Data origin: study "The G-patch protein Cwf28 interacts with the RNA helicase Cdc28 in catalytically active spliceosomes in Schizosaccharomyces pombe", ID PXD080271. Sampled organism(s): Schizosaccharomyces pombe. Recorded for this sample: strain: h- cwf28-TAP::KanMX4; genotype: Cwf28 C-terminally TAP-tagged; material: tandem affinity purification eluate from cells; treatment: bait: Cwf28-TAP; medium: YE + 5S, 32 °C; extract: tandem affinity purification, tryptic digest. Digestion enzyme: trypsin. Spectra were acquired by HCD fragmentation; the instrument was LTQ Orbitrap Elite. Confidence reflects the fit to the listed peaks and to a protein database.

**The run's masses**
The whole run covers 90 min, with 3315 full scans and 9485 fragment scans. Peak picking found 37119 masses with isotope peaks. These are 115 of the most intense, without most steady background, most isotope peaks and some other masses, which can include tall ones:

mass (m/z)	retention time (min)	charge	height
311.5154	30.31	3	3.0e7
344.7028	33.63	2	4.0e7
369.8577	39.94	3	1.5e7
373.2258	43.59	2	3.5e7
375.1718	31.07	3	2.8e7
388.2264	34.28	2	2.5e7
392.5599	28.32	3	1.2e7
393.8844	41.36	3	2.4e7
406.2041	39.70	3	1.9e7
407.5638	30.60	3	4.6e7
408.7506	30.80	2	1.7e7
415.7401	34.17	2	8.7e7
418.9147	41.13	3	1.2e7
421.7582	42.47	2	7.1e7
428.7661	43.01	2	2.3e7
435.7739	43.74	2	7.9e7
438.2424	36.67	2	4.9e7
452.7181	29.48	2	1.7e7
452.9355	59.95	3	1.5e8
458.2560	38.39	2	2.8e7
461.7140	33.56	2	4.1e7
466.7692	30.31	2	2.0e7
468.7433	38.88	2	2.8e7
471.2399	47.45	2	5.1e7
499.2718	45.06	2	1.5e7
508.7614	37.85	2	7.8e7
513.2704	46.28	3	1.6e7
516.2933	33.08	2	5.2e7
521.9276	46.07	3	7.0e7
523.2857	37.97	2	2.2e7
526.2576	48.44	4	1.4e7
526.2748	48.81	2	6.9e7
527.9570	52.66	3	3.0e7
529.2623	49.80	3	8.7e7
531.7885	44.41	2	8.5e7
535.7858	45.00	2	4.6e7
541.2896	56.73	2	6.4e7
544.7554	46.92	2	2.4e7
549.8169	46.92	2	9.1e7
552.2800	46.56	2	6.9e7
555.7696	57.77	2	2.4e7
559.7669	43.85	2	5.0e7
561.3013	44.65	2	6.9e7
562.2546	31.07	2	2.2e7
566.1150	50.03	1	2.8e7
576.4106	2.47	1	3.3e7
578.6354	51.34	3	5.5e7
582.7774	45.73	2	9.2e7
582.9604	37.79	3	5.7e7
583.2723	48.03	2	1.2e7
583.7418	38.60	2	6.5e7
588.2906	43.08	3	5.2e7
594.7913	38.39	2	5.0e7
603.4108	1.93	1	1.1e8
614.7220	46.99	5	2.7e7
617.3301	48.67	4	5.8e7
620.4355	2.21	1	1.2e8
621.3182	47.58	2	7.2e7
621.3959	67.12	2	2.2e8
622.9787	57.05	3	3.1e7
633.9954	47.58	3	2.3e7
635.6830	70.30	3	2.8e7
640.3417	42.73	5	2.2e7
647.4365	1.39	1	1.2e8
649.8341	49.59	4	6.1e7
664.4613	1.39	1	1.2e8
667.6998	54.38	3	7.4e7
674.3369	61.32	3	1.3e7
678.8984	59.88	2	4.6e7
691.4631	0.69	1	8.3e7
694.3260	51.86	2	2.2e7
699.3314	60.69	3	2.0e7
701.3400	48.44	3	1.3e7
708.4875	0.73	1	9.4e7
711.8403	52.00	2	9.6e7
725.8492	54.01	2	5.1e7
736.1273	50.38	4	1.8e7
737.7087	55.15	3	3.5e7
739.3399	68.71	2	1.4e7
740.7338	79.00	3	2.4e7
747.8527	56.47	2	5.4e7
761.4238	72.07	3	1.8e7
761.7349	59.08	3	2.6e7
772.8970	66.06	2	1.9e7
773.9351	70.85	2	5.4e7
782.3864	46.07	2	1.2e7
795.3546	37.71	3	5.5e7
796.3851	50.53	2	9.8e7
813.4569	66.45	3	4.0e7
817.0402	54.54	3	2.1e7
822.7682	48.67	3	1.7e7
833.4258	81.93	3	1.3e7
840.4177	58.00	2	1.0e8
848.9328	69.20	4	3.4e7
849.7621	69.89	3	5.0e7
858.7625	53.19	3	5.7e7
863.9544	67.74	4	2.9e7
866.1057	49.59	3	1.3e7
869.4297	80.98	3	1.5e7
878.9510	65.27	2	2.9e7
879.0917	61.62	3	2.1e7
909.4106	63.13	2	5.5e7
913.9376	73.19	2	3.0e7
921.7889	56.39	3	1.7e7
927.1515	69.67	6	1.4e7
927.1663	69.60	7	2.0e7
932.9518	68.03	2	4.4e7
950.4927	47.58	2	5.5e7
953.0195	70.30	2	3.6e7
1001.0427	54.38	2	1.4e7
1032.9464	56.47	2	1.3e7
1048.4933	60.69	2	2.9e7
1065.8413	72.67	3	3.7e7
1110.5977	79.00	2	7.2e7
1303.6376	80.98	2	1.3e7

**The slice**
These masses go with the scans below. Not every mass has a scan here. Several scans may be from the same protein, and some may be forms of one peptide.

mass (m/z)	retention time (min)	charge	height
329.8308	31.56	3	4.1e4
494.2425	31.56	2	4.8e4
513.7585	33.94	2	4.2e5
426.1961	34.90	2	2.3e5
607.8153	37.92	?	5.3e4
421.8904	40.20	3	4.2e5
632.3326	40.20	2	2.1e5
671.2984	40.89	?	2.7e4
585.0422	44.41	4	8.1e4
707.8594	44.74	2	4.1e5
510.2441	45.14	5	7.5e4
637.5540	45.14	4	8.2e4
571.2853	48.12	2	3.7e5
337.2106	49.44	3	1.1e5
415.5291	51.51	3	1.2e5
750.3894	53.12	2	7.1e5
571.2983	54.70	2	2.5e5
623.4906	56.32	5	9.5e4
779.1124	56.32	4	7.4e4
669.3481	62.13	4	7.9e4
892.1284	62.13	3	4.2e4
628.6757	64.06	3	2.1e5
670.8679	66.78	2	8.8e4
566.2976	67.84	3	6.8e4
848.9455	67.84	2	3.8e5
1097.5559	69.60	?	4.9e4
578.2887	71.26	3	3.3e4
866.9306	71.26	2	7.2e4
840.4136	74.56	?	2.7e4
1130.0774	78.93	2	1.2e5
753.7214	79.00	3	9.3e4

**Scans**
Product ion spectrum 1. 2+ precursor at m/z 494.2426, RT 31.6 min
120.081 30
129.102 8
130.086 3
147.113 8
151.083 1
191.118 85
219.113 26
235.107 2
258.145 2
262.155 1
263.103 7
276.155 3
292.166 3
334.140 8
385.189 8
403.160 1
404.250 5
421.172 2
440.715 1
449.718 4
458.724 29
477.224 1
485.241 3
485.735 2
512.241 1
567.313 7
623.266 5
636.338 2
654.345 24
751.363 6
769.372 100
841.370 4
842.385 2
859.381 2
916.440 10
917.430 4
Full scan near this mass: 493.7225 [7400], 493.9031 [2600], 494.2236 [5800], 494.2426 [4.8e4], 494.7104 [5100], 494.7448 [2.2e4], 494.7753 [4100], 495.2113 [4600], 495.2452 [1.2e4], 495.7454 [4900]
Peptide: AFDSYKEK 0.99
From: Pre-mRNA-splicing factor cwf11 (cwf11, O94508)
Peak identities: 120.081 [immonium F]; 129.102 [y1-H2O]; 130.086 [y1-NH3]; 147.113 [y1]; 191.118 [a2]; 219.113 [b2]; 235.107 [FD-CO internal]; 258.145 [y2-H2O]; 263.103 [FD internal]; 276.155 [y2]; 292.166 [YK internal]; 334.140 [b3]; 385.189 [y6++]; 403.160 [b4-H2O]; 404.250 [y3]; 421.172 [b4]; 449.718 [y7-H2O++]; 458.724 [y7++]; 485.241 [precursor-H2O++]; 567.313 [y4]; 636.338 [y5-H2O]; 654.345 [y5]; 751.363 [y6-H2O]; 769.372 [y6]; 841.370 [b7]; 916.440 [y7]

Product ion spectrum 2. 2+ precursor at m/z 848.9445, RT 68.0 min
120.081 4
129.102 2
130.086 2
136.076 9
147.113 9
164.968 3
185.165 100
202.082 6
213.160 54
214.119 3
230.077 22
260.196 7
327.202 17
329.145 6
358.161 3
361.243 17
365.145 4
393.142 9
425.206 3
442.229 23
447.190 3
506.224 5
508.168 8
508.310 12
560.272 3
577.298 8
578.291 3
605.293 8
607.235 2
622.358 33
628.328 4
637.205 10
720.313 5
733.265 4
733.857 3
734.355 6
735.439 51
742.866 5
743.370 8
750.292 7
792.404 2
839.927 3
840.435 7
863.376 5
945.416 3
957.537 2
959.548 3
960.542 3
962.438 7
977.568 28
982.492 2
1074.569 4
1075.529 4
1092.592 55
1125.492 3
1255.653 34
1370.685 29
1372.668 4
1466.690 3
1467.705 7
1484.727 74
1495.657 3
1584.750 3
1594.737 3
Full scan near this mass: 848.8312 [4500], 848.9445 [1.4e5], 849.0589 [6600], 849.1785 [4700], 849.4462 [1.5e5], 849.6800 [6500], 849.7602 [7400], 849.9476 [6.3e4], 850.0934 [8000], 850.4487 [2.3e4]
Peptide: LVNDYDEIINFTLK 0.99
From: Pre-mRNA-splicing factor cwf11 (cwf11, O94508)
Peak identities: 120.081 [immonium F]; 129.102 [y1-H2O]; 130.086 [y1-NH3]; 136.076 [immonium Y]; 147.113 [y1]; 185.165 [a2]; 202.082 [ND-CO internal]; 213.160 [b2]; 214.119 [VN internal]; 230.077 [ND internal]; 260.196 [y2]; 327.202 [b3]; 329.145 [VND internal]; 358.161 [DEI internal]; 361.243 [y3]; 393.142 [NDY internal]; 425.206 [b4-NH3]; 442.229 [b4]; 508.168 [NDYD internal]; 508.310 [y4]; 577.298 [a5]; 605.293 [b5]; 622.358 [y5]; 628.328 [y10++]; 720.313 [b6]; 733.857 [y12-H2O++]; 734.355 [y12-NH3++]; 735.439 [y6]; 742.866 [y12++]; 743.370 [y12++ isotope]; 792.404 [y13++]; 840.435 [precursor-NH3++]; 945.416 [b8-NH3]; 959.548 [y8-H2O]; 960.542 [y8-NH3]; 962.438 [b8]; 977.568 [y8]; 1074.569 [y9-H2O]; 1075.529 [b9]; 1092.592 [y9]; 1255.653 [y10]; 1370.685 [y11]; 1467.705 [y12-NH3]; 1484.727 [y12]

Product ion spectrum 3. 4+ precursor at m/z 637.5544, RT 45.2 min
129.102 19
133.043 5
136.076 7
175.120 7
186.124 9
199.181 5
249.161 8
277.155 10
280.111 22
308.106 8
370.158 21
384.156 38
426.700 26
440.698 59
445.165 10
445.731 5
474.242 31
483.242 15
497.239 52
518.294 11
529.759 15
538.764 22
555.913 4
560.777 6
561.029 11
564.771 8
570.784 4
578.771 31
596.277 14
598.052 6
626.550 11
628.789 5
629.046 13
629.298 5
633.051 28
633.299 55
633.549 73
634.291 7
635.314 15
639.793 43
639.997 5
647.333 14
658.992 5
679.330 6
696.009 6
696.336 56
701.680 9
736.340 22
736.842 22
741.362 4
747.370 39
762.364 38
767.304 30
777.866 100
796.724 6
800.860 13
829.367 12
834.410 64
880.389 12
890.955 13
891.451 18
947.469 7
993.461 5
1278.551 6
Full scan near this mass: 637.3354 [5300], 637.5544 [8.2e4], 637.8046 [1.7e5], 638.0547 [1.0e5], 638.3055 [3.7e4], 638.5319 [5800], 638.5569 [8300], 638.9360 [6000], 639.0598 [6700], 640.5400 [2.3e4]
Peptide: C[+57.0215]FHQGHLLYLSDEGKDETLER 0.99
From: Pre-mRNA-splicing factor cwf11 (cwf11, O94508)
Peak identities: 133.043 [a1]; 136.076 [immonium Y]; 175.120 [y1]; 186.124 [GK internal]; 249.161 [LY-CO internal]; 277.155 [LY internal]; 280.111 [a2]; 308.106 [b2]; 384.156 [b6++]; 440.698 [b7++]; 445.165 [b3]; 445.731 [y7++]; 474.242 [y8++]; 497.239 [b8++]; 518.294 [y4]; 529.759 [y9-H2O++]; 538.764 [y9++]; 560.777 [y19++++]; 561.029 [y19++++ isotope]; 578.771 [b9++]; 596.277 [y10++]; 633.051 [precursor-H2O++++]; 633.299 [precursor-NH3++++]; 633.549 [precursor-NH3++++ isotope]; 634.291 [b16+++]; 635.314 [b10++]; 639.793 [y11++]; 639.997 [y16+++]; 647.333 [y5]; 658.992 [y17+++]; 696.336 [y12++]; 701.680 [y18+++]; 736.340 [b12++]; 736.842 [b12++ isotope]; 747.370 [y19+++]; 762.364 [y6]; 767.304 [b6]; 777.866 [y13++]; 800.860 [b13++]; 829.367 [b14++]; 834.410 [y14++]; 880.389 [b7]; 890.955 [y15++]; 891.451 [y15++ isotope]; 947.469 [y8]; 993.461 [b8]

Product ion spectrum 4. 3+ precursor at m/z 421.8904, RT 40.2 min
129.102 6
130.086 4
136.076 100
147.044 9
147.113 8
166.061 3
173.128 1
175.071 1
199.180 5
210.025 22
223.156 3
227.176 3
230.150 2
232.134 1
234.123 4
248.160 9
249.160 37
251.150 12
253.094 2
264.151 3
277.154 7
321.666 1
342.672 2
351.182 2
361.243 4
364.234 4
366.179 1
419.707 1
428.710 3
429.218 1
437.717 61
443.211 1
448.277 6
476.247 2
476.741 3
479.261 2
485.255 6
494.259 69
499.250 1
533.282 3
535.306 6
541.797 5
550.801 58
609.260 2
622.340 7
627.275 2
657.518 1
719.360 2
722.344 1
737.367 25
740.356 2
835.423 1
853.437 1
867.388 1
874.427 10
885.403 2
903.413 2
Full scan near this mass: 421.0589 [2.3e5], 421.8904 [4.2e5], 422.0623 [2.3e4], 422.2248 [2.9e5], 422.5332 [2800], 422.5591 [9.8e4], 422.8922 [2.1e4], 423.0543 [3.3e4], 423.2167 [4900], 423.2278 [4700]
Peptide: YLLHDSSSLTK 0.99
From: Pre-mRNA-splicing factor cwf11 (cwf11, O94508)
Peak identities: 129.102 [y1-H2O]; 130.086 [y1-NH3]; 136.076 [immonium Y]; 147.113 [y1]; 175.071 [SS internal]; 199.180 [LL-CO internal]; 223.156 [LH-CO internal]; 227.176 [LL internal]; 230.150 [y2-H2O]; 248.160 [y2]; 249.160 [a2]; 251.150 [LH internal]; 253.094 [HD internal]; 264.151 [b4++]; 277.154 [b2]; 321.666 [b5++]; 361.243 [y3]; 364.234 [LLH internal]; 366.179 [LHD internal]; 428.710 [y8-H2O++]; 437.717 [y8++]; 443.211 [b8-H2O++]; 448.277 [y4]; 479.261 [LLHD internal]; 485.255 [y9-H2O++]; 494.259 [y9++]; 535.306 [y5]; 541.797 [y10-H2O++]; 550.801 [y10++]; 622.340 [y6]; 719.360 [y7-H2O]; 737.367 [y7]; 874.427 [y8]; 885.403 [b8-H2O]; 903.413 [b8]

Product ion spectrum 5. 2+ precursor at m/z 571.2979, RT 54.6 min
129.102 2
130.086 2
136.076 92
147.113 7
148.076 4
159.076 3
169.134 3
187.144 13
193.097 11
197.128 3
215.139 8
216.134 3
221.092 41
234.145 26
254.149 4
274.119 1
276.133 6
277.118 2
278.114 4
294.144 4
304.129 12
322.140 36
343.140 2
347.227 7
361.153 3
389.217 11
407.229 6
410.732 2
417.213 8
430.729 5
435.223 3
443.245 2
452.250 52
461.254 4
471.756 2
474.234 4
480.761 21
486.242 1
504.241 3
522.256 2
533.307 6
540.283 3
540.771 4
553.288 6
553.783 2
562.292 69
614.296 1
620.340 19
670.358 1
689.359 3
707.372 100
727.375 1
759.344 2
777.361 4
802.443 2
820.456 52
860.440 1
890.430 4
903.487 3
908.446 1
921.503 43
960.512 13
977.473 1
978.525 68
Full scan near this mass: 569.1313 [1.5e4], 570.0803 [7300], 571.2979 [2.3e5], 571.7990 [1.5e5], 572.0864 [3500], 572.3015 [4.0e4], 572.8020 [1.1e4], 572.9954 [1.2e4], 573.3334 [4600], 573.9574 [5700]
Peptide: YGTLSSWISK 0.99
From: Pre-mRNA-splicing factor cwf11 (cwf11, O94508)
Peak identities: 129.102 [y1-H2O]; 130.086 [y1-NH3]; 136.076 [immonium Y]; 147.113 [y1]; 159.076 [GT internal]; 187.144 [TL-CO internal]; 193.097 [a2]; 197.128 [TL-H2O internal]; 215.139 [TL internal]; 216.134 [y2-H2O]; 221.092 [b2]; 234.145 [y2]; 274.119 [SW internal]; 294.144 [a3]; 304.129 [b3-H2O]; 322.140 [b3]; 343.140 [SSW-H2O internal]; 347.227 [y3]; 361.153 [SSW internal]; 407.229 [a4]; 410.732 [y7++]; 417.213 [b4-H2O]; 435.223 [b4]; 452.250 [y8-H2O++]; 461.254 [y8++]; 474.234 [LSSW internal]; 480.761 [y9-H2O++]; 504.241 [b5-H2O]; 522.256 [b5]; 533.307 [y4]; 562.292 [precursor-H2O++]; 620.340 [y5]; 689.359 [y6-H2O]; 707.372 [y6]; 777.361 [b7-H2O]; 802.443 [y7-H2O]; 820.456 [y7]; 903.487 [y8-H2O]; 908.446 [b8]; 921.503 [y8]; 960.512 [y9-H2O]; 977.473 [b9-H2O]; 978.525 [y9]

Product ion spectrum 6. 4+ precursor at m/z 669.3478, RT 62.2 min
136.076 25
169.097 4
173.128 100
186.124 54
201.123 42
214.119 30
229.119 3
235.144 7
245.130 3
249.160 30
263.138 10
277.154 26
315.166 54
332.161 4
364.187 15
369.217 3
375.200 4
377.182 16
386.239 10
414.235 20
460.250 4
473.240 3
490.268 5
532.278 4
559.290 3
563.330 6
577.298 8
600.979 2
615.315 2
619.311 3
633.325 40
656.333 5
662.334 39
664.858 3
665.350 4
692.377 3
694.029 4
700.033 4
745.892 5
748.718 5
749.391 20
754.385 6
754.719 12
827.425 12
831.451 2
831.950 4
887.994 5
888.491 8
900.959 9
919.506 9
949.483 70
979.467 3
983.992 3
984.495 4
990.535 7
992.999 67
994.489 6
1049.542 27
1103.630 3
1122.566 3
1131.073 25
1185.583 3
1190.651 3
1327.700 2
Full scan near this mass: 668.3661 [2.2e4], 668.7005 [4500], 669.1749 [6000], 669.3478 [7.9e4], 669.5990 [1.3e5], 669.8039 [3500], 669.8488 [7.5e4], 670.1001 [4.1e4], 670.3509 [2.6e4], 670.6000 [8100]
Peptide: SINVYLSPFYYHSLAGLGEYRPK 0.99
From: Pre-mRNA-splicing factor cwf11 (cwf11, O94508)
Peak identities: 136.076 [immonium Y]; 173.128 [a2]; 186.124 [NV-CO internal]; 201.123 [b2]; 214.119 [NV internal]; 235.144 [VY-CO internal]; 245.130 [PF internal]; 249.160 [YL-CO internal]; 263.138 [VY internal]; 277.154 [YL internal]; 315.166 [b3]; 332.161 [SPF internal]; 364.187 [YLS internal]; 375.200 [y6++]; 377.182 [NVY internal]; 386.239 [a4]; 414.235 [b4]; 460.250 [y8++]; 490.268 [INVY internal]; 559.290 [b5-H2O]; 563.330 [y4]; 577.298 [b5]; 600.979 [y15+++]; 633.325 [y16+++]; 662.334 [y17+++]; 692.377 [y5]; 700.033 [y18+++]; 745.892 [y13++]; 749.391 [y6]; 754.385 [y19+++]; 754.719 [y19+++ isotope]; 827.425 [y14++]; 900.959 [y15++]; 919.506 [y8]; 949.483 [y16++]; 983.992 [y17-H2O++]; 984.495 [y17-NH3++]; 990.535 [y9]; 992.999 [y17++]; 1049.542 [y18++]; 1103.630 [y10]; 1122.566 [y19-NH3++]; 1131.073 [y19++]; 1190.651 [y11]; 1327.700 [y12]

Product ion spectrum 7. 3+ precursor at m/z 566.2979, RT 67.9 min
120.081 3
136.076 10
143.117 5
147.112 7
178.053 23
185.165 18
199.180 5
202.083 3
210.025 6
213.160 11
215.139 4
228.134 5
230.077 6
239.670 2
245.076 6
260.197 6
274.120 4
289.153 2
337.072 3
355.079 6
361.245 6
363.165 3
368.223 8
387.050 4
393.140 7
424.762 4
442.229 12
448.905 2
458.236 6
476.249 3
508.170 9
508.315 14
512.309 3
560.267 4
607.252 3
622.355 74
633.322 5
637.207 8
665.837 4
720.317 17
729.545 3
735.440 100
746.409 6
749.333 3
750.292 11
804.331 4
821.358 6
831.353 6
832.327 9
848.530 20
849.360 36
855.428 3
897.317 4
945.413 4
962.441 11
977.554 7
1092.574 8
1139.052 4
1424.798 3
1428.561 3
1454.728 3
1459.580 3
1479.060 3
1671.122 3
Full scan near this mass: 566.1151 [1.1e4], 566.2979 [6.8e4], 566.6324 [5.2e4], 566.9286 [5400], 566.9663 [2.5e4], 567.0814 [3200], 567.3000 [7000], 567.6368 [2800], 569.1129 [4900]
The same neutral mass as scan 2, at another charge and at about the same time. Shared peaks include scan 2's y1, y2, y3, y4, y5, y6, y8 and y9.
Peptide: LVNDYDEIINFTLK 0.99
From: Pre-mRNA-splicing factor cwf11 (cwf11, O94508)
Peak identities: 120.081 [immonium F]; 136.076 [immonium Y]; 147.112 [y1]; 185.165 [a2]; 202.083 [ND-CO internal]; 213.160 [b2]; 215.139 [TL internal]; 228.134 [IN internal]; 230.077 [ND internal]; 245.076 [DE internal]; 260.197 [y2]; 361.245 [y3]; 363.165 [NFT internal]; 368.223 [y6++]; 393.140 [NDY internal]; 424.762 [y7++]; 442.229 [b4]; 476.249 [INFT internal]; 508.170 [NDYD internal]; 508.315 [y4]; 622.355 [y5]; 720.317 [b6]; 735.440 [y6]; 831.353 [b7-H2O]; 832.327 [b7-NH3]; 848.530 [y7]; 849.360 [b7]; 945.413 [b8-NH3]; 962.441 [b8]; 977.554 [y8]; 1092.574 [y9]

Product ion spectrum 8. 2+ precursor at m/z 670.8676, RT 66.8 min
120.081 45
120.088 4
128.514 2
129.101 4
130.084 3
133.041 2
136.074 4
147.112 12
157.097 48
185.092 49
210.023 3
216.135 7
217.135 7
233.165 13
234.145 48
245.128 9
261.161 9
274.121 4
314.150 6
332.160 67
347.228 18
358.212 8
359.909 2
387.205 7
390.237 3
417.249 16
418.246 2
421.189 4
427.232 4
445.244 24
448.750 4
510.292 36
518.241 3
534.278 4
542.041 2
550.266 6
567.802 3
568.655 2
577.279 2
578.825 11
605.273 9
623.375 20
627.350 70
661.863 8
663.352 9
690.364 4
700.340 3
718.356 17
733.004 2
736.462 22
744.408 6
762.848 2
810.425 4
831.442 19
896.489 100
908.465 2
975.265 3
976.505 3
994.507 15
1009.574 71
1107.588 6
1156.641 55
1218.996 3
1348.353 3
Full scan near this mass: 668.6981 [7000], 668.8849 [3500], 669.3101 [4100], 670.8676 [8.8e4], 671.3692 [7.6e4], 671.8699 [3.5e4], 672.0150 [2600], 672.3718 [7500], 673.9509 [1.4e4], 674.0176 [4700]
Peptide: SPFLC[+57.0215]LIYISK 0.99
From: Pre-mRNA-splicing factor cwf11 (cwf11, O94508)
Peak identities: 120.081 [immonium F]; 129.101 [y1-H2O]; 130.084 [y1-NH3]; 133.041 [immonium C(cam)]; 136.074 [immonium Y]; 147.112 [y1]; 157.097 [a2]; 185.092 [b2]; 216.135 [y2-H2O]; 217.135 [PF-CO internal]; 233.165 [FL-CO internal]; 234.145 [y2]; 245.128 [PF internal]; 261.161 [FL internal]; 274.121 [LC[+57.0215] internal]; 314.150 [b3-H2O]; 332.160 [b3]; 347.228 [y3]; 358.212 [PFL internal]; 387.205 [LC[+57.0215]L internal]; 390.237 [LIY internal]; 417.249 [a4]; 421.189 [FLC[+57.0215] internal]; 427.232 [b4-H2O]; 445.244 [b4]; 448.750 [y7++]; 510.292 [y4]; 518.241 [PFLC[+57.0215] internal]; 550.266 [C[+57.0215]LIY internal]; 577.279 [a5]; 578.825 [y9++]; 605.273 [b5]; 623.375 [y5]; 627.350 [y10++]; 661.863 [precursor-H2O++]; 690.364 [a6]; 718.356 [b6]; 736.462 [y6]; 744.408 [PFLC[+57.0215]LI internal]; 831.442 [b7]; 896.489 [y7]; 994.507 [b8]; 1009.574 [y8]; 1107.588 [b9]; 1156.641 [y9]

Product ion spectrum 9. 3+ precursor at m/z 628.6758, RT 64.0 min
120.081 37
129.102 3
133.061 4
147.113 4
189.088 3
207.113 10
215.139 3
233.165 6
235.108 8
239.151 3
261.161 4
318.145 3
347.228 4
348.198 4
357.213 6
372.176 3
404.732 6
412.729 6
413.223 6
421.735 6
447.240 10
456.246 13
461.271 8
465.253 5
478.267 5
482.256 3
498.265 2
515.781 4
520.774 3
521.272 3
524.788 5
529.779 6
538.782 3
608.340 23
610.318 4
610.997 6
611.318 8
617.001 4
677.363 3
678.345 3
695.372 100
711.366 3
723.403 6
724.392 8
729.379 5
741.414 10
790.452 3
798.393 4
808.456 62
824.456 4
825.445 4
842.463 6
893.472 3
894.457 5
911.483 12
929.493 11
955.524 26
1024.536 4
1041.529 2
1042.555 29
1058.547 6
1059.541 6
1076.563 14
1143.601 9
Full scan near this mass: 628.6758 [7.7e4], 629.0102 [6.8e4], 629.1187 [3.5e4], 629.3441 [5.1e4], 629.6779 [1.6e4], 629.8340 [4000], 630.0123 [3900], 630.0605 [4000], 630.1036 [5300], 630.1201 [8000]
Peptide: QKLEEITSFLSFNSLK 0.99
From: Pre-mRNA-splicing factor cwf11 (cwf11, O94508)
Peak identities: 120.081 [b2-H2O++]; 129.102 [y1-H2O]; 147.113 [y1]; 189.088 [TS internal]; 207.113 [SF-CO internal]; 215.139 [IT internal]; 233.165 [FL-CO internal]; 235.108 [SF internal]; 239.151 [b2-H2O]; 261.161 [FL internal]; 347.228 [y3]; 372.176 [LEE internal]; 404.732 [y7++]; 412.729 [b7-H2O++]; 413.223 [b7-NH3++]; 421.735 [b7++]; 456.246 [b8-H2O++]; 461.271 [y4]; 465.253 [b8++]; 478.267 [y8++]; 482.256 [b4-NH3]; 529.779 [b9-H2O++]; 538.782 [b9++]; 608.340 [y5]; 610.318 [b5-H2O]; 677.363 [y6-H2O]; 678.345 [y6-NH3]; 695.372 [y6]; 723.403 [b6-H2O]; 724.392 [b6-NH3]; 741.414 [b6]; 790.452 [y7-H2O]; 808.456 [y7]; 824.456 [b7-H2O]; 842.463 [b7]; 911.483 [b8-H2O]; 929.493 [b8]; 955.524 [y8]; 1024.536 [y9-H2O]; 1042.555 [y9]; 1058.547 [b9-H2O]; 1059.541 [b9-NH3]; 1076.563 [b9]; 1143.601 [y10]

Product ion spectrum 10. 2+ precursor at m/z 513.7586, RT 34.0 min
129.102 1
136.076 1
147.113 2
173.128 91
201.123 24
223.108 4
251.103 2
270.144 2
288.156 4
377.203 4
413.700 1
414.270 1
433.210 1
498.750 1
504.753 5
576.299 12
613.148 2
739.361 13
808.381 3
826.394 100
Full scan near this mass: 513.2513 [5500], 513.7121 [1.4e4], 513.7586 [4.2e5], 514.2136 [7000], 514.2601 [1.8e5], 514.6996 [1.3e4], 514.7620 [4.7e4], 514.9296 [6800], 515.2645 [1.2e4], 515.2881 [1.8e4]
Peptide: SISYAQTEK 0.99
From: Pre-mRNA-splicing factor cwf11 (cwf11, O94508)
Peak identities: 129.102 [y1-H2O]; 136.076 [immonium Y]; 147.113 [y1]; 173.128 [a2]; 201.123 [b2]; 223.108 [SY-CO internal]; 251.103 [SY internal]; 270.144 [b3-H2O]; 288.156 [b3]; 377.203 [y3]; 413.700 [y7++]; 433.210 [b4-H2O]; 504.753 [precursor-H2O++]; 576.299 [y5]; 739.361 [y6]; 808.381 [y7-H2O]; 826.394 [y7]

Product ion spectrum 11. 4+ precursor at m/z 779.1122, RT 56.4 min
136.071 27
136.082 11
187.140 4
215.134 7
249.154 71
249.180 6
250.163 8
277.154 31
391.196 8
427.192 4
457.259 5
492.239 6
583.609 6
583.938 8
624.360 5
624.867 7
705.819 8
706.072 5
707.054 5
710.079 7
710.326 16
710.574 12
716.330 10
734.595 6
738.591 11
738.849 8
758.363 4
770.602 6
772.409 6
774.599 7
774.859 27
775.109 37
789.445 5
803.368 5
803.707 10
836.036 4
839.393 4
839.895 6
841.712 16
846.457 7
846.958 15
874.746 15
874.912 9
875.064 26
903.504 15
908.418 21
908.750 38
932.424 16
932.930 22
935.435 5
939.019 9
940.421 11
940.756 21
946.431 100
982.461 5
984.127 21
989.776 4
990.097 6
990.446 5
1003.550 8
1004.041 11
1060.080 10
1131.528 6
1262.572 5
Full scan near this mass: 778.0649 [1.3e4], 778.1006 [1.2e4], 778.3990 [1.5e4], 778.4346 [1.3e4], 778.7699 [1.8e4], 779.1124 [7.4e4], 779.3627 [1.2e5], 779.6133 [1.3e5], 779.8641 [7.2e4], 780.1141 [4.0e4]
Peptide: YLNTVDDKDSVDAYNRFPFHSYFGDK 0.99
From: Pre-mRNA-splicing factor cwf11 (cwf11, O94508)
Peak identities: 277.154 [b2]; 391.196 [b3]; 427.192 [y7++]; 492.239 [b4]; 583.609 [y14+++]; 583.938 [y14+++ isotope]; 710.079 [y24++++]; 710.326 [y24++++ isotope]; 710.574 [y24++++ 2nd isotope]; 716.330 [y6]; 774.859 [precursor-NH3++++]; 775.109 [precursor-NH3++++ isotope]; 803.368 [y20+++]; 803.707 [y20+++ isotope]; 839.393 [y13++]; 839.895 [y13++ isotope]; 841.712 [y21+++]; 874.912 [y14++]; 908.418 [y23+++]; 908.750 [y23+++ isotope]; 932.424 [y15++]; 932.930 [y15++ isotope]; 935.435 [b16++]; 946.431 [y24+++]; 984.127 [y25+++]; 989.776 [b25+++]

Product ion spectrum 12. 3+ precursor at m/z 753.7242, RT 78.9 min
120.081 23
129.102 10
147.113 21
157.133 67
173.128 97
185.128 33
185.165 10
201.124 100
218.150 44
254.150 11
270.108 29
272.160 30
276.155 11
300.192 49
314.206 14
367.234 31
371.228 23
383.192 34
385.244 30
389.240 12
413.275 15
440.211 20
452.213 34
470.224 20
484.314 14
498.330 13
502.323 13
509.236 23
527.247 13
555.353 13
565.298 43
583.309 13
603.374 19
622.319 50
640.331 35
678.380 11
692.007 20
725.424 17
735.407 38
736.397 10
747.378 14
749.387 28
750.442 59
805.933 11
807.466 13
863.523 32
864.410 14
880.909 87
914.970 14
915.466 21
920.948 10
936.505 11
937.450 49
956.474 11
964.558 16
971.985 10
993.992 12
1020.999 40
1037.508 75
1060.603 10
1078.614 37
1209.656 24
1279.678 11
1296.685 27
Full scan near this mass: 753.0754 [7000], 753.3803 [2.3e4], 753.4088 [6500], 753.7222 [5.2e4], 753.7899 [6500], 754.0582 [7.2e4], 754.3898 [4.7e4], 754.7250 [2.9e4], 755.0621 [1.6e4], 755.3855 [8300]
Peptide: TVVLSDSNFSMNTLFTLLEK 0.99
From: Pre-mRNA-splicing factor cwf11 (cwf11, O94508)
Peak identities: 120.081 [immonium F]; 129.102 [y1-H2O]; 147.113 [y1]; 173.128 [a2]; 201.124 [b2]; 276.155 [y2]; 300.192 [b3]; 371.228 [y3-H2O]; 389.240 [y3]; 413.275 [b4]; 484.314 [y4-H2O]; 502.323 [y4]; 603.374 [y5]; 640.331 [y11-NH3++]; 750.442 [y6]; 863.523 [y7]; 971.985 [y17-NH3++]; 1060.603 [y9-H2O]; 1078.614 [y9]; 1209.656 [y10]; 1296.685 [y11]

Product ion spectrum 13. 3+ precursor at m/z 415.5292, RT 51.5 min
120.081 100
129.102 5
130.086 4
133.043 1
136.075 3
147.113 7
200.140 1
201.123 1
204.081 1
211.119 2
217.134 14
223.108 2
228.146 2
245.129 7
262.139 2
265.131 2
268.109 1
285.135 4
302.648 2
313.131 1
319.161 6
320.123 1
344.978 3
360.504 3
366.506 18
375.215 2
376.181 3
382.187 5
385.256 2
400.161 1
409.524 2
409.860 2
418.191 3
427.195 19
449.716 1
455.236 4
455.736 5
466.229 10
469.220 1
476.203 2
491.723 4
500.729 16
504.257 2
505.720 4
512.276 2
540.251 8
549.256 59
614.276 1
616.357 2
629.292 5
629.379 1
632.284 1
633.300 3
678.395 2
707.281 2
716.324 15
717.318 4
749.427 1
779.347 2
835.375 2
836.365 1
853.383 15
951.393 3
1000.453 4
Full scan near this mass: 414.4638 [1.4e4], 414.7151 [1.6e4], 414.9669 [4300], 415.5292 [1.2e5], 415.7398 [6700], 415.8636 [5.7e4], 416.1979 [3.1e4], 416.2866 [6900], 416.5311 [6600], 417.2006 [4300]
Peptide: FPFHSYFGDK 0.99
From: Pre-mRNA-splicing factor cwf11 (cwf11, O94508)
Peak identities: 120.081 [immonium F]; 129.102 [y1-H2O]; 130.086 [y1-NH3]; 136.075 [immonium Y]; 147.113 [y1]; 217.134 [a2]; 245.129 [b2]; 262.139 [y2]; 265.131 [b4++]; 285.135 [y7+++]; 319.161 [y3]; 320.123 [FGD internal]; 366.506 [y9+++]; 382.187 [PFH internal]; 409.524 [precursor-H2O+++]; 409.860 [precursor-H2O+++ isotope]; 418.191 [y7-H2O++]; 427.195 [y7++]; 466.229 [y4]; 469.220 [PFHS internal]; 491.723 [y8-H2O++]; 500.729 [y8++]; 540.251 [y9-H2O++]; 549.256 [y9++]; 629.292 [y5]; 632.284 [PFHSY internal]; 716.324 [y6]; 779.347 [b6]; 835.375 [y7-H2O]; 853.383 [y7]; 1000.453 [y8]

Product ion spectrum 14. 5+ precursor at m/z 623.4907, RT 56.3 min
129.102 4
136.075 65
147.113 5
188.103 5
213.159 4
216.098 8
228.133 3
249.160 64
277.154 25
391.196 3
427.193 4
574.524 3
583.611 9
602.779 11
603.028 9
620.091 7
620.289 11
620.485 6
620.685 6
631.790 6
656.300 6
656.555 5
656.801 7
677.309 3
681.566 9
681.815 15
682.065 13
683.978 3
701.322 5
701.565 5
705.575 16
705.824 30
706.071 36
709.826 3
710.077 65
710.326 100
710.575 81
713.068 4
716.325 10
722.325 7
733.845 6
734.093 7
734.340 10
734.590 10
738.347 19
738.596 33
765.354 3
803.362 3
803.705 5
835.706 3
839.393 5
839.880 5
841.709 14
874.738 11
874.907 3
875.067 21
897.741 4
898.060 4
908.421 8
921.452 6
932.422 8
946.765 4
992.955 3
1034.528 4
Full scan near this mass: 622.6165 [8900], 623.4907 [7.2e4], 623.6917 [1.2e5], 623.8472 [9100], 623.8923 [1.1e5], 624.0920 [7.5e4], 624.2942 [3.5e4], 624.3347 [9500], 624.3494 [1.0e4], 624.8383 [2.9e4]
Same neutral mass as scan 11, in a different charge state and at about the same time. Shared peaks include scan 11's y7++, y13++, y14++, y14+++, y15++, y20+++, y21+++ and y23+++.
Peptide: YLNTVDDKDSVDAYNRFPFHSYFGDK 0.99
From: Pre-mRNA-splicing factor cwf11 (cwf11, O94508)
Peak identities: 129.102 [y1-H2O]; 136.075 [immonium Y]; 147.113 [y1]; 188.103 [NT-CO internal]; 216.098 [NT internal]; 228.133 [LN internal]; 249.160 [a2]; 277.154 [b2]; 391.196 [b3]; 427.193 [y7++]; 583.611 [y14+++]; 620.091 [precursor-NH3^5]; 620.289 [precursor-NH3^5 isotope]; 620.485 [precursor-NH3^5 2nd isotope]; 620.685 [precursor-NH3^5 3rd isotope]; 683.978 [y17+++]; 709.826 [b13-H2O++]; 710.326 [b13-NH3++]; 716.325 [y6]; 722.325 [y18+++]; 803.362 [y20+++]; 839.393 [y13++]; 841.709 [y21+++]; 874.738 [y22+++]; 874.907 [y14++]; 875.067 [y22+++ isotope]; 908.421 [y23+++]; 932.422 [y15++]

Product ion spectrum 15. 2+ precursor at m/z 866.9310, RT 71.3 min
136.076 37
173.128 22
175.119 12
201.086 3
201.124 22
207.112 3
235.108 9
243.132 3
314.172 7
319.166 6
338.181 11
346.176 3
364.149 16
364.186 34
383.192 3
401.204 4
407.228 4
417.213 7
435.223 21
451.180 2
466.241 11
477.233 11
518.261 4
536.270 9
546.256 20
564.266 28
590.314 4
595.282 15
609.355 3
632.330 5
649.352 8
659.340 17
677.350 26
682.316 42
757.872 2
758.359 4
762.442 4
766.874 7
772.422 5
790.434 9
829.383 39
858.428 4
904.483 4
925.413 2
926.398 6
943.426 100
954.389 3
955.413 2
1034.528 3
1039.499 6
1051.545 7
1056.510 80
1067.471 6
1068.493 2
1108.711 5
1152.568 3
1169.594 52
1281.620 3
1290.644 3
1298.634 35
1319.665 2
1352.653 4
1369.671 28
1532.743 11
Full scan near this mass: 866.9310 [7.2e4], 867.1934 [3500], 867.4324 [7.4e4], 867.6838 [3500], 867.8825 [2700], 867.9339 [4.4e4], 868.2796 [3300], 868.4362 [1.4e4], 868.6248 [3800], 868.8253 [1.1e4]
Peptide: SLYAELLNFSEQYR 0.99
From: Pre-mRNA-splicing factor cwf11 (cwf11, O94508)
Peak identities: 136.076 [immonium Y]; 173.128 [a2]; 175.119 [y1]; 201.086 [AE internal]; 201.124 [b2]; 207.112 [YA-CO internal]; 235.108 [YA internal]; 243.132 [EL internal]; 314.172 [AEL internal]; 338.181 [y2]; 346.176 [b3-H2O]; 364.149 [YAE internal]; 364.186 [b3]; 407.228 [a4]; 417.213 [b4-H2O]; 435.223 [b4]; 466.241 [y3]; 477.233 [LYAE internal]; 536.270 [a5]; 546.256 [b5-H2O]; 564.266 [b5]; 595.282 [y4]; 649.352 [a6]; 659.340 [b6-H2O]; 677.350 [b6]; 682.316 [y5]; 757.872 [y12-H2O++]; 758.359 [y12-NH3++]; 762.442 [a7]; 766.874 [y12++]; 772.422 [b7-H2O]; 790.434 [b7]; 829.383 [y6]; 904.483 [b8]; 925.413 [y7-H2O]; 926.398 [y7-NH3]; 943.426 [y7]; 1034.528 [b9-NH3]; 1051.545 [b9]; 1056.510 [y8]; 1152.568 [y9-NH3]; 1169.594 [y9]; 1281.620 [y10-NH3]; 1298.634 [y10]; 1352.653 [y11-NH3]; 1369.671 [y11]; 1532.743 [y12]

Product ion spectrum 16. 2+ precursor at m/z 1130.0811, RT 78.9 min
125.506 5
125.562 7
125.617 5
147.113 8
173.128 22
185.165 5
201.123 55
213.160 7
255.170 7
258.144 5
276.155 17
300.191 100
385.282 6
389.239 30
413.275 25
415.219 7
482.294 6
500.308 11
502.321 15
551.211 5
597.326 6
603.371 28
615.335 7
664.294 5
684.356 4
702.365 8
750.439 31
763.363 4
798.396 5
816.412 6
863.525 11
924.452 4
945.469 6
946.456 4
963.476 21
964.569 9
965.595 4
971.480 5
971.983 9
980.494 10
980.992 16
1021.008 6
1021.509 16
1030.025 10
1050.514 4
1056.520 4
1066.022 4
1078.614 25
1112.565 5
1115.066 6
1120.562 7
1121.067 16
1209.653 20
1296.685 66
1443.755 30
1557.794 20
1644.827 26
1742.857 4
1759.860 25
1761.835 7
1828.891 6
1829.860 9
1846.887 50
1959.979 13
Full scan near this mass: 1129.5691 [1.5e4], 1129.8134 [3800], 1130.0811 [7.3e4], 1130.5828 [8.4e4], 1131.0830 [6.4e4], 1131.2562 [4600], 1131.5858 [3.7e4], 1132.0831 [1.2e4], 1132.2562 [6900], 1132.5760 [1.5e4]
Same neutral mass as scan 12, at another charge and at about the same time. Shared peaks include that scan's y3, y4, y5, y6, y7, y9, y10 and y11.
Peptide: TVVLSDSNFSMNTLFTLLEK 0.99
From: Pre-mRNA-splicing factor cwf11 (cwf11, O94508)
Peak identities: 147.113 [y1]; 173.128 [a2]; 185.165 [VL-CO internal]; 201.123 [b2]; 213.160 [VL internal]; 258.144 [y2-H2O]; 276.155 [y2]; 300.191 [b3]; 385.282 [a4]; 389.239 [y3]; 413.275 [b4]; 415.219 [VLSD internal]; 482.294 [b5-H2O]; 500.308 [b5]; 502.321 [y4]; 597.326 [b6-H2O]; 603.371 [y5]; 615.335 [b6]; 684.356 [b7-H2O]; 702.365 [b7]; 750.439 [y6]; 798.396 [b8-H2O]; 816.412 [b8]; 863.525 [y7]; 945.469 [b9-H2O]; 946.456 [b9-NH3]; 963.476 [b9]; 964.569 [y8]; 971.480 [y17-H2O++]; 971.983 [y17-NH3++]; 980.494 [y17++]; 980.992 [y17++ isotope]; 1021.509 [y18-NH3++]; 1030.025 [y18++]; 1050.514 [b10]; 1078.614 [y9]; 1121.067 [precursor-H2O++]; 1209.653 [y10]; 1296.685 [y11]; 1443.755 [y12]; 1557.794 [y13]; 1644.827 [y14]; 1759.860 [y15]; 1828.891 [y16-H2O]; 1829.860 [y16-NH3]; 1846.887 [y16]; 1959.979 [y17]

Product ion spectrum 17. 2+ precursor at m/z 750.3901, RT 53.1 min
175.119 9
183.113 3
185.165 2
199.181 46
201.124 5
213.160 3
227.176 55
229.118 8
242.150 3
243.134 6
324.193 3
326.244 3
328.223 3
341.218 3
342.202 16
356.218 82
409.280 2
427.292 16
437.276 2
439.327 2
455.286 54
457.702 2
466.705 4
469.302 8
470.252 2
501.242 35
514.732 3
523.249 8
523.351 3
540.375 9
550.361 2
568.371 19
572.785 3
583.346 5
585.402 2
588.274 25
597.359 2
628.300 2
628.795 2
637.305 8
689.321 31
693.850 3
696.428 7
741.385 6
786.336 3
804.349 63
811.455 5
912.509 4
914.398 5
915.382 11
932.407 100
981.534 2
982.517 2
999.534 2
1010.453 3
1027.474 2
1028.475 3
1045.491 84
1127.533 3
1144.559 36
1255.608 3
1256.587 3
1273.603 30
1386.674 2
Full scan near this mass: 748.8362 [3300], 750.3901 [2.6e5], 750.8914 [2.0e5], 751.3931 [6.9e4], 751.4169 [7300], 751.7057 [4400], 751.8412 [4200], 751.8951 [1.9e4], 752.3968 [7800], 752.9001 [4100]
Peptide: LLEVLQDTSPNDR 0.99
From: Pre-mRNA-splicing factor cwf11 (cwf11, O94508)
Peak identities: 175.119 [y1]; 185.165 [VL-CO internal]; 199.181 [a2]; 201.124 [EV-CO internal]; 213.160 [VL internal]; 227.176 [b2]; 229.118 [EV internal]; 242.150 [LQ internal]; 243.134 [LE internal]; 324.193 [LEV-H2O internal]; 328.223 [a3]; 341.218 [VLQ internal]; 342.202 [LEV internal]; 356.218 [b3]; 427.292 [a4]; 437.276 [b4-H2O]; 455.286 [b4]; 457.702 [y8-H2O++]; 466.705 [y8++]; 501.242 [y4]; 514.732 [y9-NH3++]; 523.249 [y9++]; 540.375 [a5]; 550.361 [b5-H2O]; 568.371 [b5]; 572.785 [y10++]; 588.274 [y5]; 628.300 [y11-H2O++]; 628.795 [y11-NH3++]; 637.305 [y11++]; 689.321 [y6]; 693.850 [y12++]; 696.428 [b6]; 741.385 [precursor-H2O++]; 786.336 [y7-H2O]; 804.349 [y7]; 811.455 [b7]; 912.509 [b8]; 914.398 [y8-H2O]; 915.382 [y8-NH3]; 932.407 [y8]; 981.534 [b9-H2O]; 982.517 [b9-NH3]; 999.534 [b9]; 1027.474 [y9-H2O]; 1028.475 [y9-H2O isotope]; 1045.491 [y9]; 1127.533 [y10-NH3]; 1144.559 [y10]; 1273.603 [y11]; 1386.674 [y12]

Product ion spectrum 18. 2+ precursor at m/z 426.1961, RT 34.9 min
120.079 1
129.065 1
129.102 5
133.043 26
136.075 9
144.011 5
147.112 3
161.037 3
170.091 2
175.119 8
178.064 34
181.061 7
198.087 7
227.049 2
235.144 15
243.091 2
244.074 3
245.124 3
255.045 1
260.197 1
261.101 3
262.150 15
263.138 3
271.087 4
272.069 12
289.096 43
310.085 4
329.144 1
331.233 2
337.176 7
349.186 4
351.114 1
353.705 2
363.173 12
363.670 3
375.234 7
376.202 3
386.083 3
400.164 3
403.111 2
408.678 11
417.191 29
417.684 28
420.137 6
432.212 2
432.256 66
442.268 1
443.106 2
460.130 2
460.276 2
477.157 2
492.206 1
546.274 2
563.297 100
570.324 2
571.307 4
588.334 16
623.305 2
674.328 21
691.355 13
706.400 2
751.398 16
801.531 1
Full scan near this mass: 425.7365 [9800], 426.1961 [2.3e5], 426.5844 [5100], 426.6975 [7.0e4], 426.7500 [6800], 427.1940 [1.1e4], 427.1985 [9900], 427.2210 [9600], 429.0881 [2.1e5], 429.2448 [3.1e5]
Peptide: C[+57.0215]QMGLSR 0.98
From: Pre-mRNA-splicing factor cwf11 (cwf11, O94508) (or a close relative)
Peak identities: 133.043 [a1]; 175.119 [y1]; 245.124 [y2-NH3]; 261.101 [a2]; 262.150 [y2]; 271.087 [b2-H2O]; 272.069 [b2-NH3]; 289.096 [b2]; 337.176 [y6-H2O++]; 375.234 [y3]; 403.111 [b3-NH3]; 417.191 [precursor-H2O++]; 417.684 [precursor-NH3++]; 420.137 [b3]; 432.256 [y4]; 460.130 [b4-NH3]; 477.157 [b4]; 546.274 [y5-NH3]; 563.297 [y5]; 674.328 [y6-NH3]; 691.355 [y6]

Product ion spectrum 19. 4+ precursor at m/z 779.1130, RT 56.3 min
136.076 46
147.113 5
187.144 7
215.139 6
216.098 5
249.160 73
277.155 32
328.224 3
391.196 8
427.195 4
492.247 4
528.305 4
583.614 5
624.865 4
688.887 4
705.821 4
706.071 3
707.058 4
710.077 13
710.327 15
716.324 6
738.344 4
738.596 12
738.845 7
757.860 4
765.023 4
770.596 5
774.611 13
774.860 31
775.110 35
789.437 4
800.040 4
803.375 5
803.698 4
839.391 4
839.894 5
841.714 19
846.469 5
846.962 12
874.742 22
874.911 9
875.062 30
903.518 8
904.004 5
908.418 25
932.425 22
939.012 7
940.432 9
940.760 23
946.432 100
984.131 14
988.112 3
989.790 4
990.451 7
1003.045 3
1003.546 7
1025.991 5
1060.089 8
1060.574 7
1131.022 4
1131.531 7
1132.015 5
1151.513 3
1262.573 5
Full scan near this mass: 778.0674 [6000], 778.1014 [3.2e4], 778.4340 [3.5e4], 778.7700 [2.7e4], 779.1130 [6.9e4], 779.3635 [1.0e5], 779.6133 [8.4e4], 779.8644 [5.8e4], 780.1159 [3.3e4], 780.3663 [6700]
The same precursor as scan 11 and at about the same time. Recurring here: that scan's y14+++, y15++, y20+++, y21+++, y23+++, y24+++, y24++++ and y25+++.
Peptide: YLNTVDDKDSVDAYNRFPFHSYFGDK 0.99
From: Pre-mRNA-splicing factor cwf11 (cwf11, O94508)
Peak identities: 136.076 [immonium Y]; 147.113 [y1]; 216.098 [NT internal]; 249.160 [a2]; 277.155 [b2]; 391.196 [b3]; 427.195 [y7++]; 492.247 [b4]; 583.614 [y14+++]; 710.077 [y24++++]; 710.327 [b13-NH3++]; 716.324 [y6]; 738.344 [y25++++]; 738.596 [y25++++ isotope]; 738.845 [y25++++ 2nd isotope]; 757.860 [y12++]; 765.023 [y19+++]; 774.611 [precursor-H2O++++]; 774.860 [precursor-NH3++++]; 775.110 [precursor-NH3++++ isotope]; 800.040 [b20+++]; 803.375 [y20+++]; 839.391 [y13++]; 839.894 [y13++ isotope]; 841.714 [y21+++]; 874.742 [y22+++]; 874.911 [y14++]; 908.418 [y23+++]; 932.425 [y15++]; 946.432 [y24+++]; 984.131 [y25+++]; 989.790 [b25+++]; 1131.022 [b19++]; 1131.531 [b19++ isotope]; 1151.513 [b10]

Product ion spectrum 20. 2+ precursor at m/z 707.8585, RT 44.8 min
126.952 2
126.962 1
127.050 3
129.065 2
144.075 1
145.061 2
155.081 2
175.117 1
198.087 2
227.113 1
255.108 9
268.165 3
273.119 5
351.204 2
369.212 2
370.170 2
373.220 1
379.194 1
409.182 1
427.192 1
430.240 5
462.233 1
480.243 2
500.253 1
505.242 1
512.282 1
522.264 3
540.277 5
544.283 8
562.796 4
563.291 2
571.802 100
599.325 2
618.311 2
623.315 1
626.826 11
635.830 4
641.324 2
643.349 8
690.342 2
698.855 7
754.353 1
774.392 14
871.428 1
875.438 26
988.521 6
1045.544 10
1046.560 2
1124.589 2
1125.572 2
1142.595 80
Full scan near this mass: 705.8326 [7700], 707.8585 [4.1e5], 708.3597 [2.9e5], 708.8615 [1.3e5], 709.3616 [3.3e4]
Peptide: GSQPGLTMVNGPTR 0.99
From: Pre-mRNA-splicing factor cwf11 (cwf11, O94508)
Peak identities: 127.050 [b2-H2O]; 145.061 [b2]; 155.081 [PG internal]; 175.117 [y1]; 255.108 [b3-H2O]; 268.165 [PGL internal]; 273.119 [b3]; 369.212 [PGLT internal]; 370.170 [b4]; 373.220 [y3]; 409.182 [b5-H2O]; 427.192 [b5]; 430.240 [y4]; 500.253 [PGLTM internal]; 512.282 [a6]; 522.264 [b6-H2O]; 540.277 [b6]; 544.283 [y5]; 562.796 [y11-H2O++]; 563.291 [y11-NH3++]; 571.802 [y11++]; 599.325 [PGLTMV internal]; 623.315 [b7-H2O]; 626.826 [y12-H2O++]; 635.830 [y12++]; 641.324 [b7]; 643.349 [y6]; 698.855 [precursor-H2O++]; 754.353 [b8-H2O]; 774.392 [y7]; 871.428 [b9]; 875.438 [y8]; 988.521 [y9]; 1045.544 [y10]; 1124.589 [y11-H2O]; 1125.572 [y11-NH3]; 1142.595 [y11]

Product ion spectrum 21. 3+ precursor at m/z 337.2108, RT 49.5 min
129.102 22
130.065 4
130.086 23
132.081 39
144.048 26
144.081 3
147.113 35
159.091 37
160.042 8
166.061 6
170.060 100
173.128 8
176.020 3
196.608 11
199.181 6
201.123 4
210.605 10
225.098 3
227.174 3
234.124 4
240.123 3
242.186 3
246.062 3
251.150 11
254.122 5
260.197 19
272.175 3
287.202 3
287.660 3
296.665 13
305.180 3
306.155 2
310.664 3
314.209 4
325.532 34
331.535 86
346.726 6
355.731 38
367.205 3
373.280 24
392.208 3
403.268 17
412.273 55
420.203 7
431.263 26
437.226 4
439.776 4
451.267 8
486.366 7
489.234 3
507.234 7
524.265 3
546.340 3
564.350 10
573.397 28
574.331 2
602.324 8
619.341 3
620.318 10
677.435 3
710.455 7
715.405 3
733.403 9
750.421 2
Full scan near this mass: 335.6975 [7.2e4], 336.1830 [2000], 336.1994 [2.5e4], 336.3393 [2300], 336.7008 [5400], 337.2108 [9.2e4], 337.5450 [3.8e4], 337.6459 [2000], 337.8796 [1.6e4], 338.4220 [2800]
Peptide: WIHSLLIK 0.99
From: Pre-mRNA-splicing factor cwf11 (cwf11, O94508)
Peak identities: 129.102 [y1-H2O]; 130.086 [y1-NH3]; 147.113 [y1]; 159.091 [immonium W]; 173.128 [SL-CO internal]; 199.181 [LL-CO internal]; 201.123 [SL internal]; 225.098 [HS internal]; 227.174 [LL internal]; 242.186 [y2-H2O]; 251.150 [IH internal]; 260.197 [y2]; 272.175 [a2]; 287.202 [y5++]; 314.209 [SLL internal]; 331.535 [precursor-NH3+++]; 346.726 [y6-H2O++]; 355.731 [y6++]; 373.280 [y3]; 403.268 [y7-H2O++]; 412.273 [y7++]; 437.226 [b3]; 451.267 [IHSL internal]; 486.366 [y4]; 524.265 [b4]; 573.397 [y5]; 710.455 [y6]; 750.421 [b6]

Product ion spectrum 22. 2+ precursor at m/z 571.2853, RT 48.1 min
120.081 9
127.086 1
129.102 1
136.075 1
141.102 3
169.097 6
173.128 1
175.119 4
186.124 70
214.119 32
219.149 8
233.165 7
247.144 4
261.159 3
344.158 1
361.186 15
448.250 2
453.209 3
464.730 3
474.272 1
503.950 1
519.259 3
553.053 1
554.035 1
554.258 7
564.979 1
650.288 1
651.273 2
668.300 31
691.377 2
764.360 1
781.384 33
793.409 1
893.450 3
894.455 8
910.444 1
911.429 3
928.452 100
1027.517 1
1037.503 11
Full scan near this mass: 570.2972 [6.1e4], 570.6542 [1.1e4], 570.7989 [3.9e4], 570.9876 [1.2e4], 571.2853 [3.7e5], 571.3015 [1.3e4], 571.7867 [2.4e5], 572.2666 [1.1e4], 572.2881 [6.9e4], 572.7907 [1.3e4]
Peptide: NVFINTYDR 0.99
From: Pre-mRNA-splicing factor cwf11 (cwf11, O94508)
Peak identities: 120.081 [immonium F]; 136.075 [immonium Y]; 175.119 [y1]; 186.124 [a2]; 214.119 [b2]; 219.149 [VF-CO internal]; 233.165 [FI-CO internal]; 247.144 [VF internal]; 261.159 [FI internal]; 344.158 [b3-NH3]; 361.186 [b3]; 453.209 [y3]; 464.730 [y7++]; 474.272 [b4]; 554.258 [y4]; 650.288 [y5-H2O]; 651.273 [y5-NH3]; 668.300 [y5]; 764.360 [y6-NH3]; 781.384 [y6]; 910.444 [y7-H2O]; 911.429 [y7-NH3]; 928.452 [y7]; 1027.517 [y8]

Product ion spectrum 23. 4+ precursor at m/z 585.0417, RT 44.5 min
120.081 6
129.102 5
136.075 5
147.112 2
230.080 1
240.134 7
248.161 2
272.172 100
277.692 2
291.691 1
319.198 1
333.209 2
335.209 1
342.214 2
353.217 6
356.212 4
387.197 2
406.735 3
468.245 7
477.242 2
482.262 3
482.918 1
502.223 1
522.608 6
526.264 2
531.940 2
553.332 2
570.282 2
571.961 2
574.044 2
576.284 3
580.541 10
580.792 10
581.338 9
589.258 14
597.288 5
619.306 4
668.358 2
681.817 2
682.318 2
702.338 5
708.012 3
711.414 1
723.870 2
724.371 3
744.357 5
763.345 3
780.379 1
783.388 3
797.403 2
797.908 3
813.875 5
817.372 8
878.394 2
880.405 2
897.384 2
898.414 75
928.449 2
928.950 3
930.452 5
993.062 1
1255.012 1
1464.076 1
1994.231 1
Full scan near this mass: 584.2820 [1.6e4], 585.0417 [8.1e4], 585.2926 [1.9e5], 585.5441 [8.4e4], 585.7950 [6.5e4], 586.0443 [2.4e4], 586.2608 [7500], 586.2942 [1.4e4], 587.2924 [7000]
Peptide: SKRPIETYNKDNFFDYATK 0.99
From: Pre-mRNA-splicing factor cwf11 (cwf11, O94508)
Peak identities: 120.081 [immonium F]; 129.102 [y1-H2O]; 136.075 [immonium Y]; 147.112 [y1]; 248.161 [y2]; 291.691 [b5++]; 319.198 [y3]; 356.212 [b6++]; 406.735 [b7++]; 482.262 [y4]; 482.918 [b12+++]; 531.940 [b13+++]; 580.541 [precursor-H2O++++]; 580.792 [precursor-NH3++++]; 597.288 [y5]; 619.306 [b15+++]; 681.817 [y11++]; 682.318 [y11++ isotope]; 708.012 [y17+++]; 711.414 [b6]; 723.870 [b12++]; 724.371 [b12++ isotope]; 744.357 [y6]; 763.345 [y12++]; 797.403 [b13++]; 797.908 [b13++ isotope]; 813.875 [y13++]; 878.394 [y14++]; 928.449 [b15++]; 928.950 [b15++ isotope]

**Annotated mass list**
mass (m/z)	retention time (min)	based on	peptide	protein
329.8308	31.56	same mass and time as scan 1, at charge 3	AFDSYKEK	cwf11
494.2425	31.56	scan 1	AFDSYKEK	cwf11
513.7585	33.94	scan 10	SISYAQTEK	cwf11
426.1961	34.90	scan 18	C[+57.0215]QMGLSR	cwf11 (or a close relative)
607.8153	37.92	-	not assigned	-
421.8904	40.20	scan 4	YLLHDSSSLTK	cwf11
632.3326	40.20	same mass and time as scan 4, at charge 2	YLLHDSSSLTK	cwf11
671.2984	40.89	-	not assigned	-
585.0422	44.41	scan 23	SKRPIETYNKDNFFDYATK	cwf11
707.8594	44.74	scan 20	GSQPGLTMVNGPTR	cwf11
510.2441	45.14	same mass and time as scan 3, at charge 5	C[+57.0215]FHQGHLLYLSDEGKDETLER	cwf11
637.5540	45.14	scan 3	C[+57.0215]FHQGHLLYLSDEGKDETLER	cwf11
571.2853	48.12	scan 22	NVFINTYDR	cwf11
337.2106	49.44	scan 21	WIHSLLIK	cwf11
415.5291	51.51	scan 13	FPFHSYFGDK	cwf11
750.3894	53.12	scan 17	LLEVLQDTSPNDR	cwf11
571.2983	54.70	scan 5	YGTLSSWISK	cwf11
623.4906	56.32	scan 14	YLNTVDDKDSVDAYNRFPFHSYFGDK	cwf11
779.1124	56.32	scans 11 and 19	YLNTVDDKDSVDAYNRFPFHSYFGDK	cwf11
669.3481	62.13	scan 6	SINVYLSPFYYHSLAGLGEYRPK	cwf11
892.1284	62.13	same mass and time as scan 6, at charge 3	SINVYLSPFYYHSLAGLGEYRPK	cwf11
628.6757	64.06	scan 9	QKLEEITSFLSFNSLK	cwf11
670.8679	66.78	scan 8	SPFLC[+57.0215]LIYISK	cwf11
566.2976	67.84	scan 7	LVNDYDEIINFTLK	cwf11
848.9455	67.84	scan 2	LVNDYDEIINFTLK	cwf11
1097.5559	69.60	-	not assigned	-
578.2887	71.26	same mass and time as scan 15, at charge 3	SLYAELLNFSEQYR	cwf11
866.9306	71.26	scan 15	SLYAELLNFSEQYR	cwf11
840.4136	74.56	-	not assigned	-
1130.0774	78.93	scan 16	TVVLSDSNFSMNTLFTLLEK	cwf11
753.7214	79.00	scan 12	TVVLSDSNFSMNTLFTLLEK	cwf11

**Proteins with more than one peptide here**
- Scans 1, 2, 3, 4, 5, 6, 7, 8, 9, 10, 11, 12, 13, 14, 15, 16, 17, 18, 19, 20, 21, 22 and 23: 19 peptides of Pre-mRNA-splicing factor cwf11 (cwf11, O94508). These scans cover residues 163-181, 198-214, 333-348, 375-383, 386-399, 448-461, 503-509, 526-536, 582-604, 738-751, 761-793, 796-826 and 869-913 of its 1284 residues. 1 of the peptides could also come from a close relative.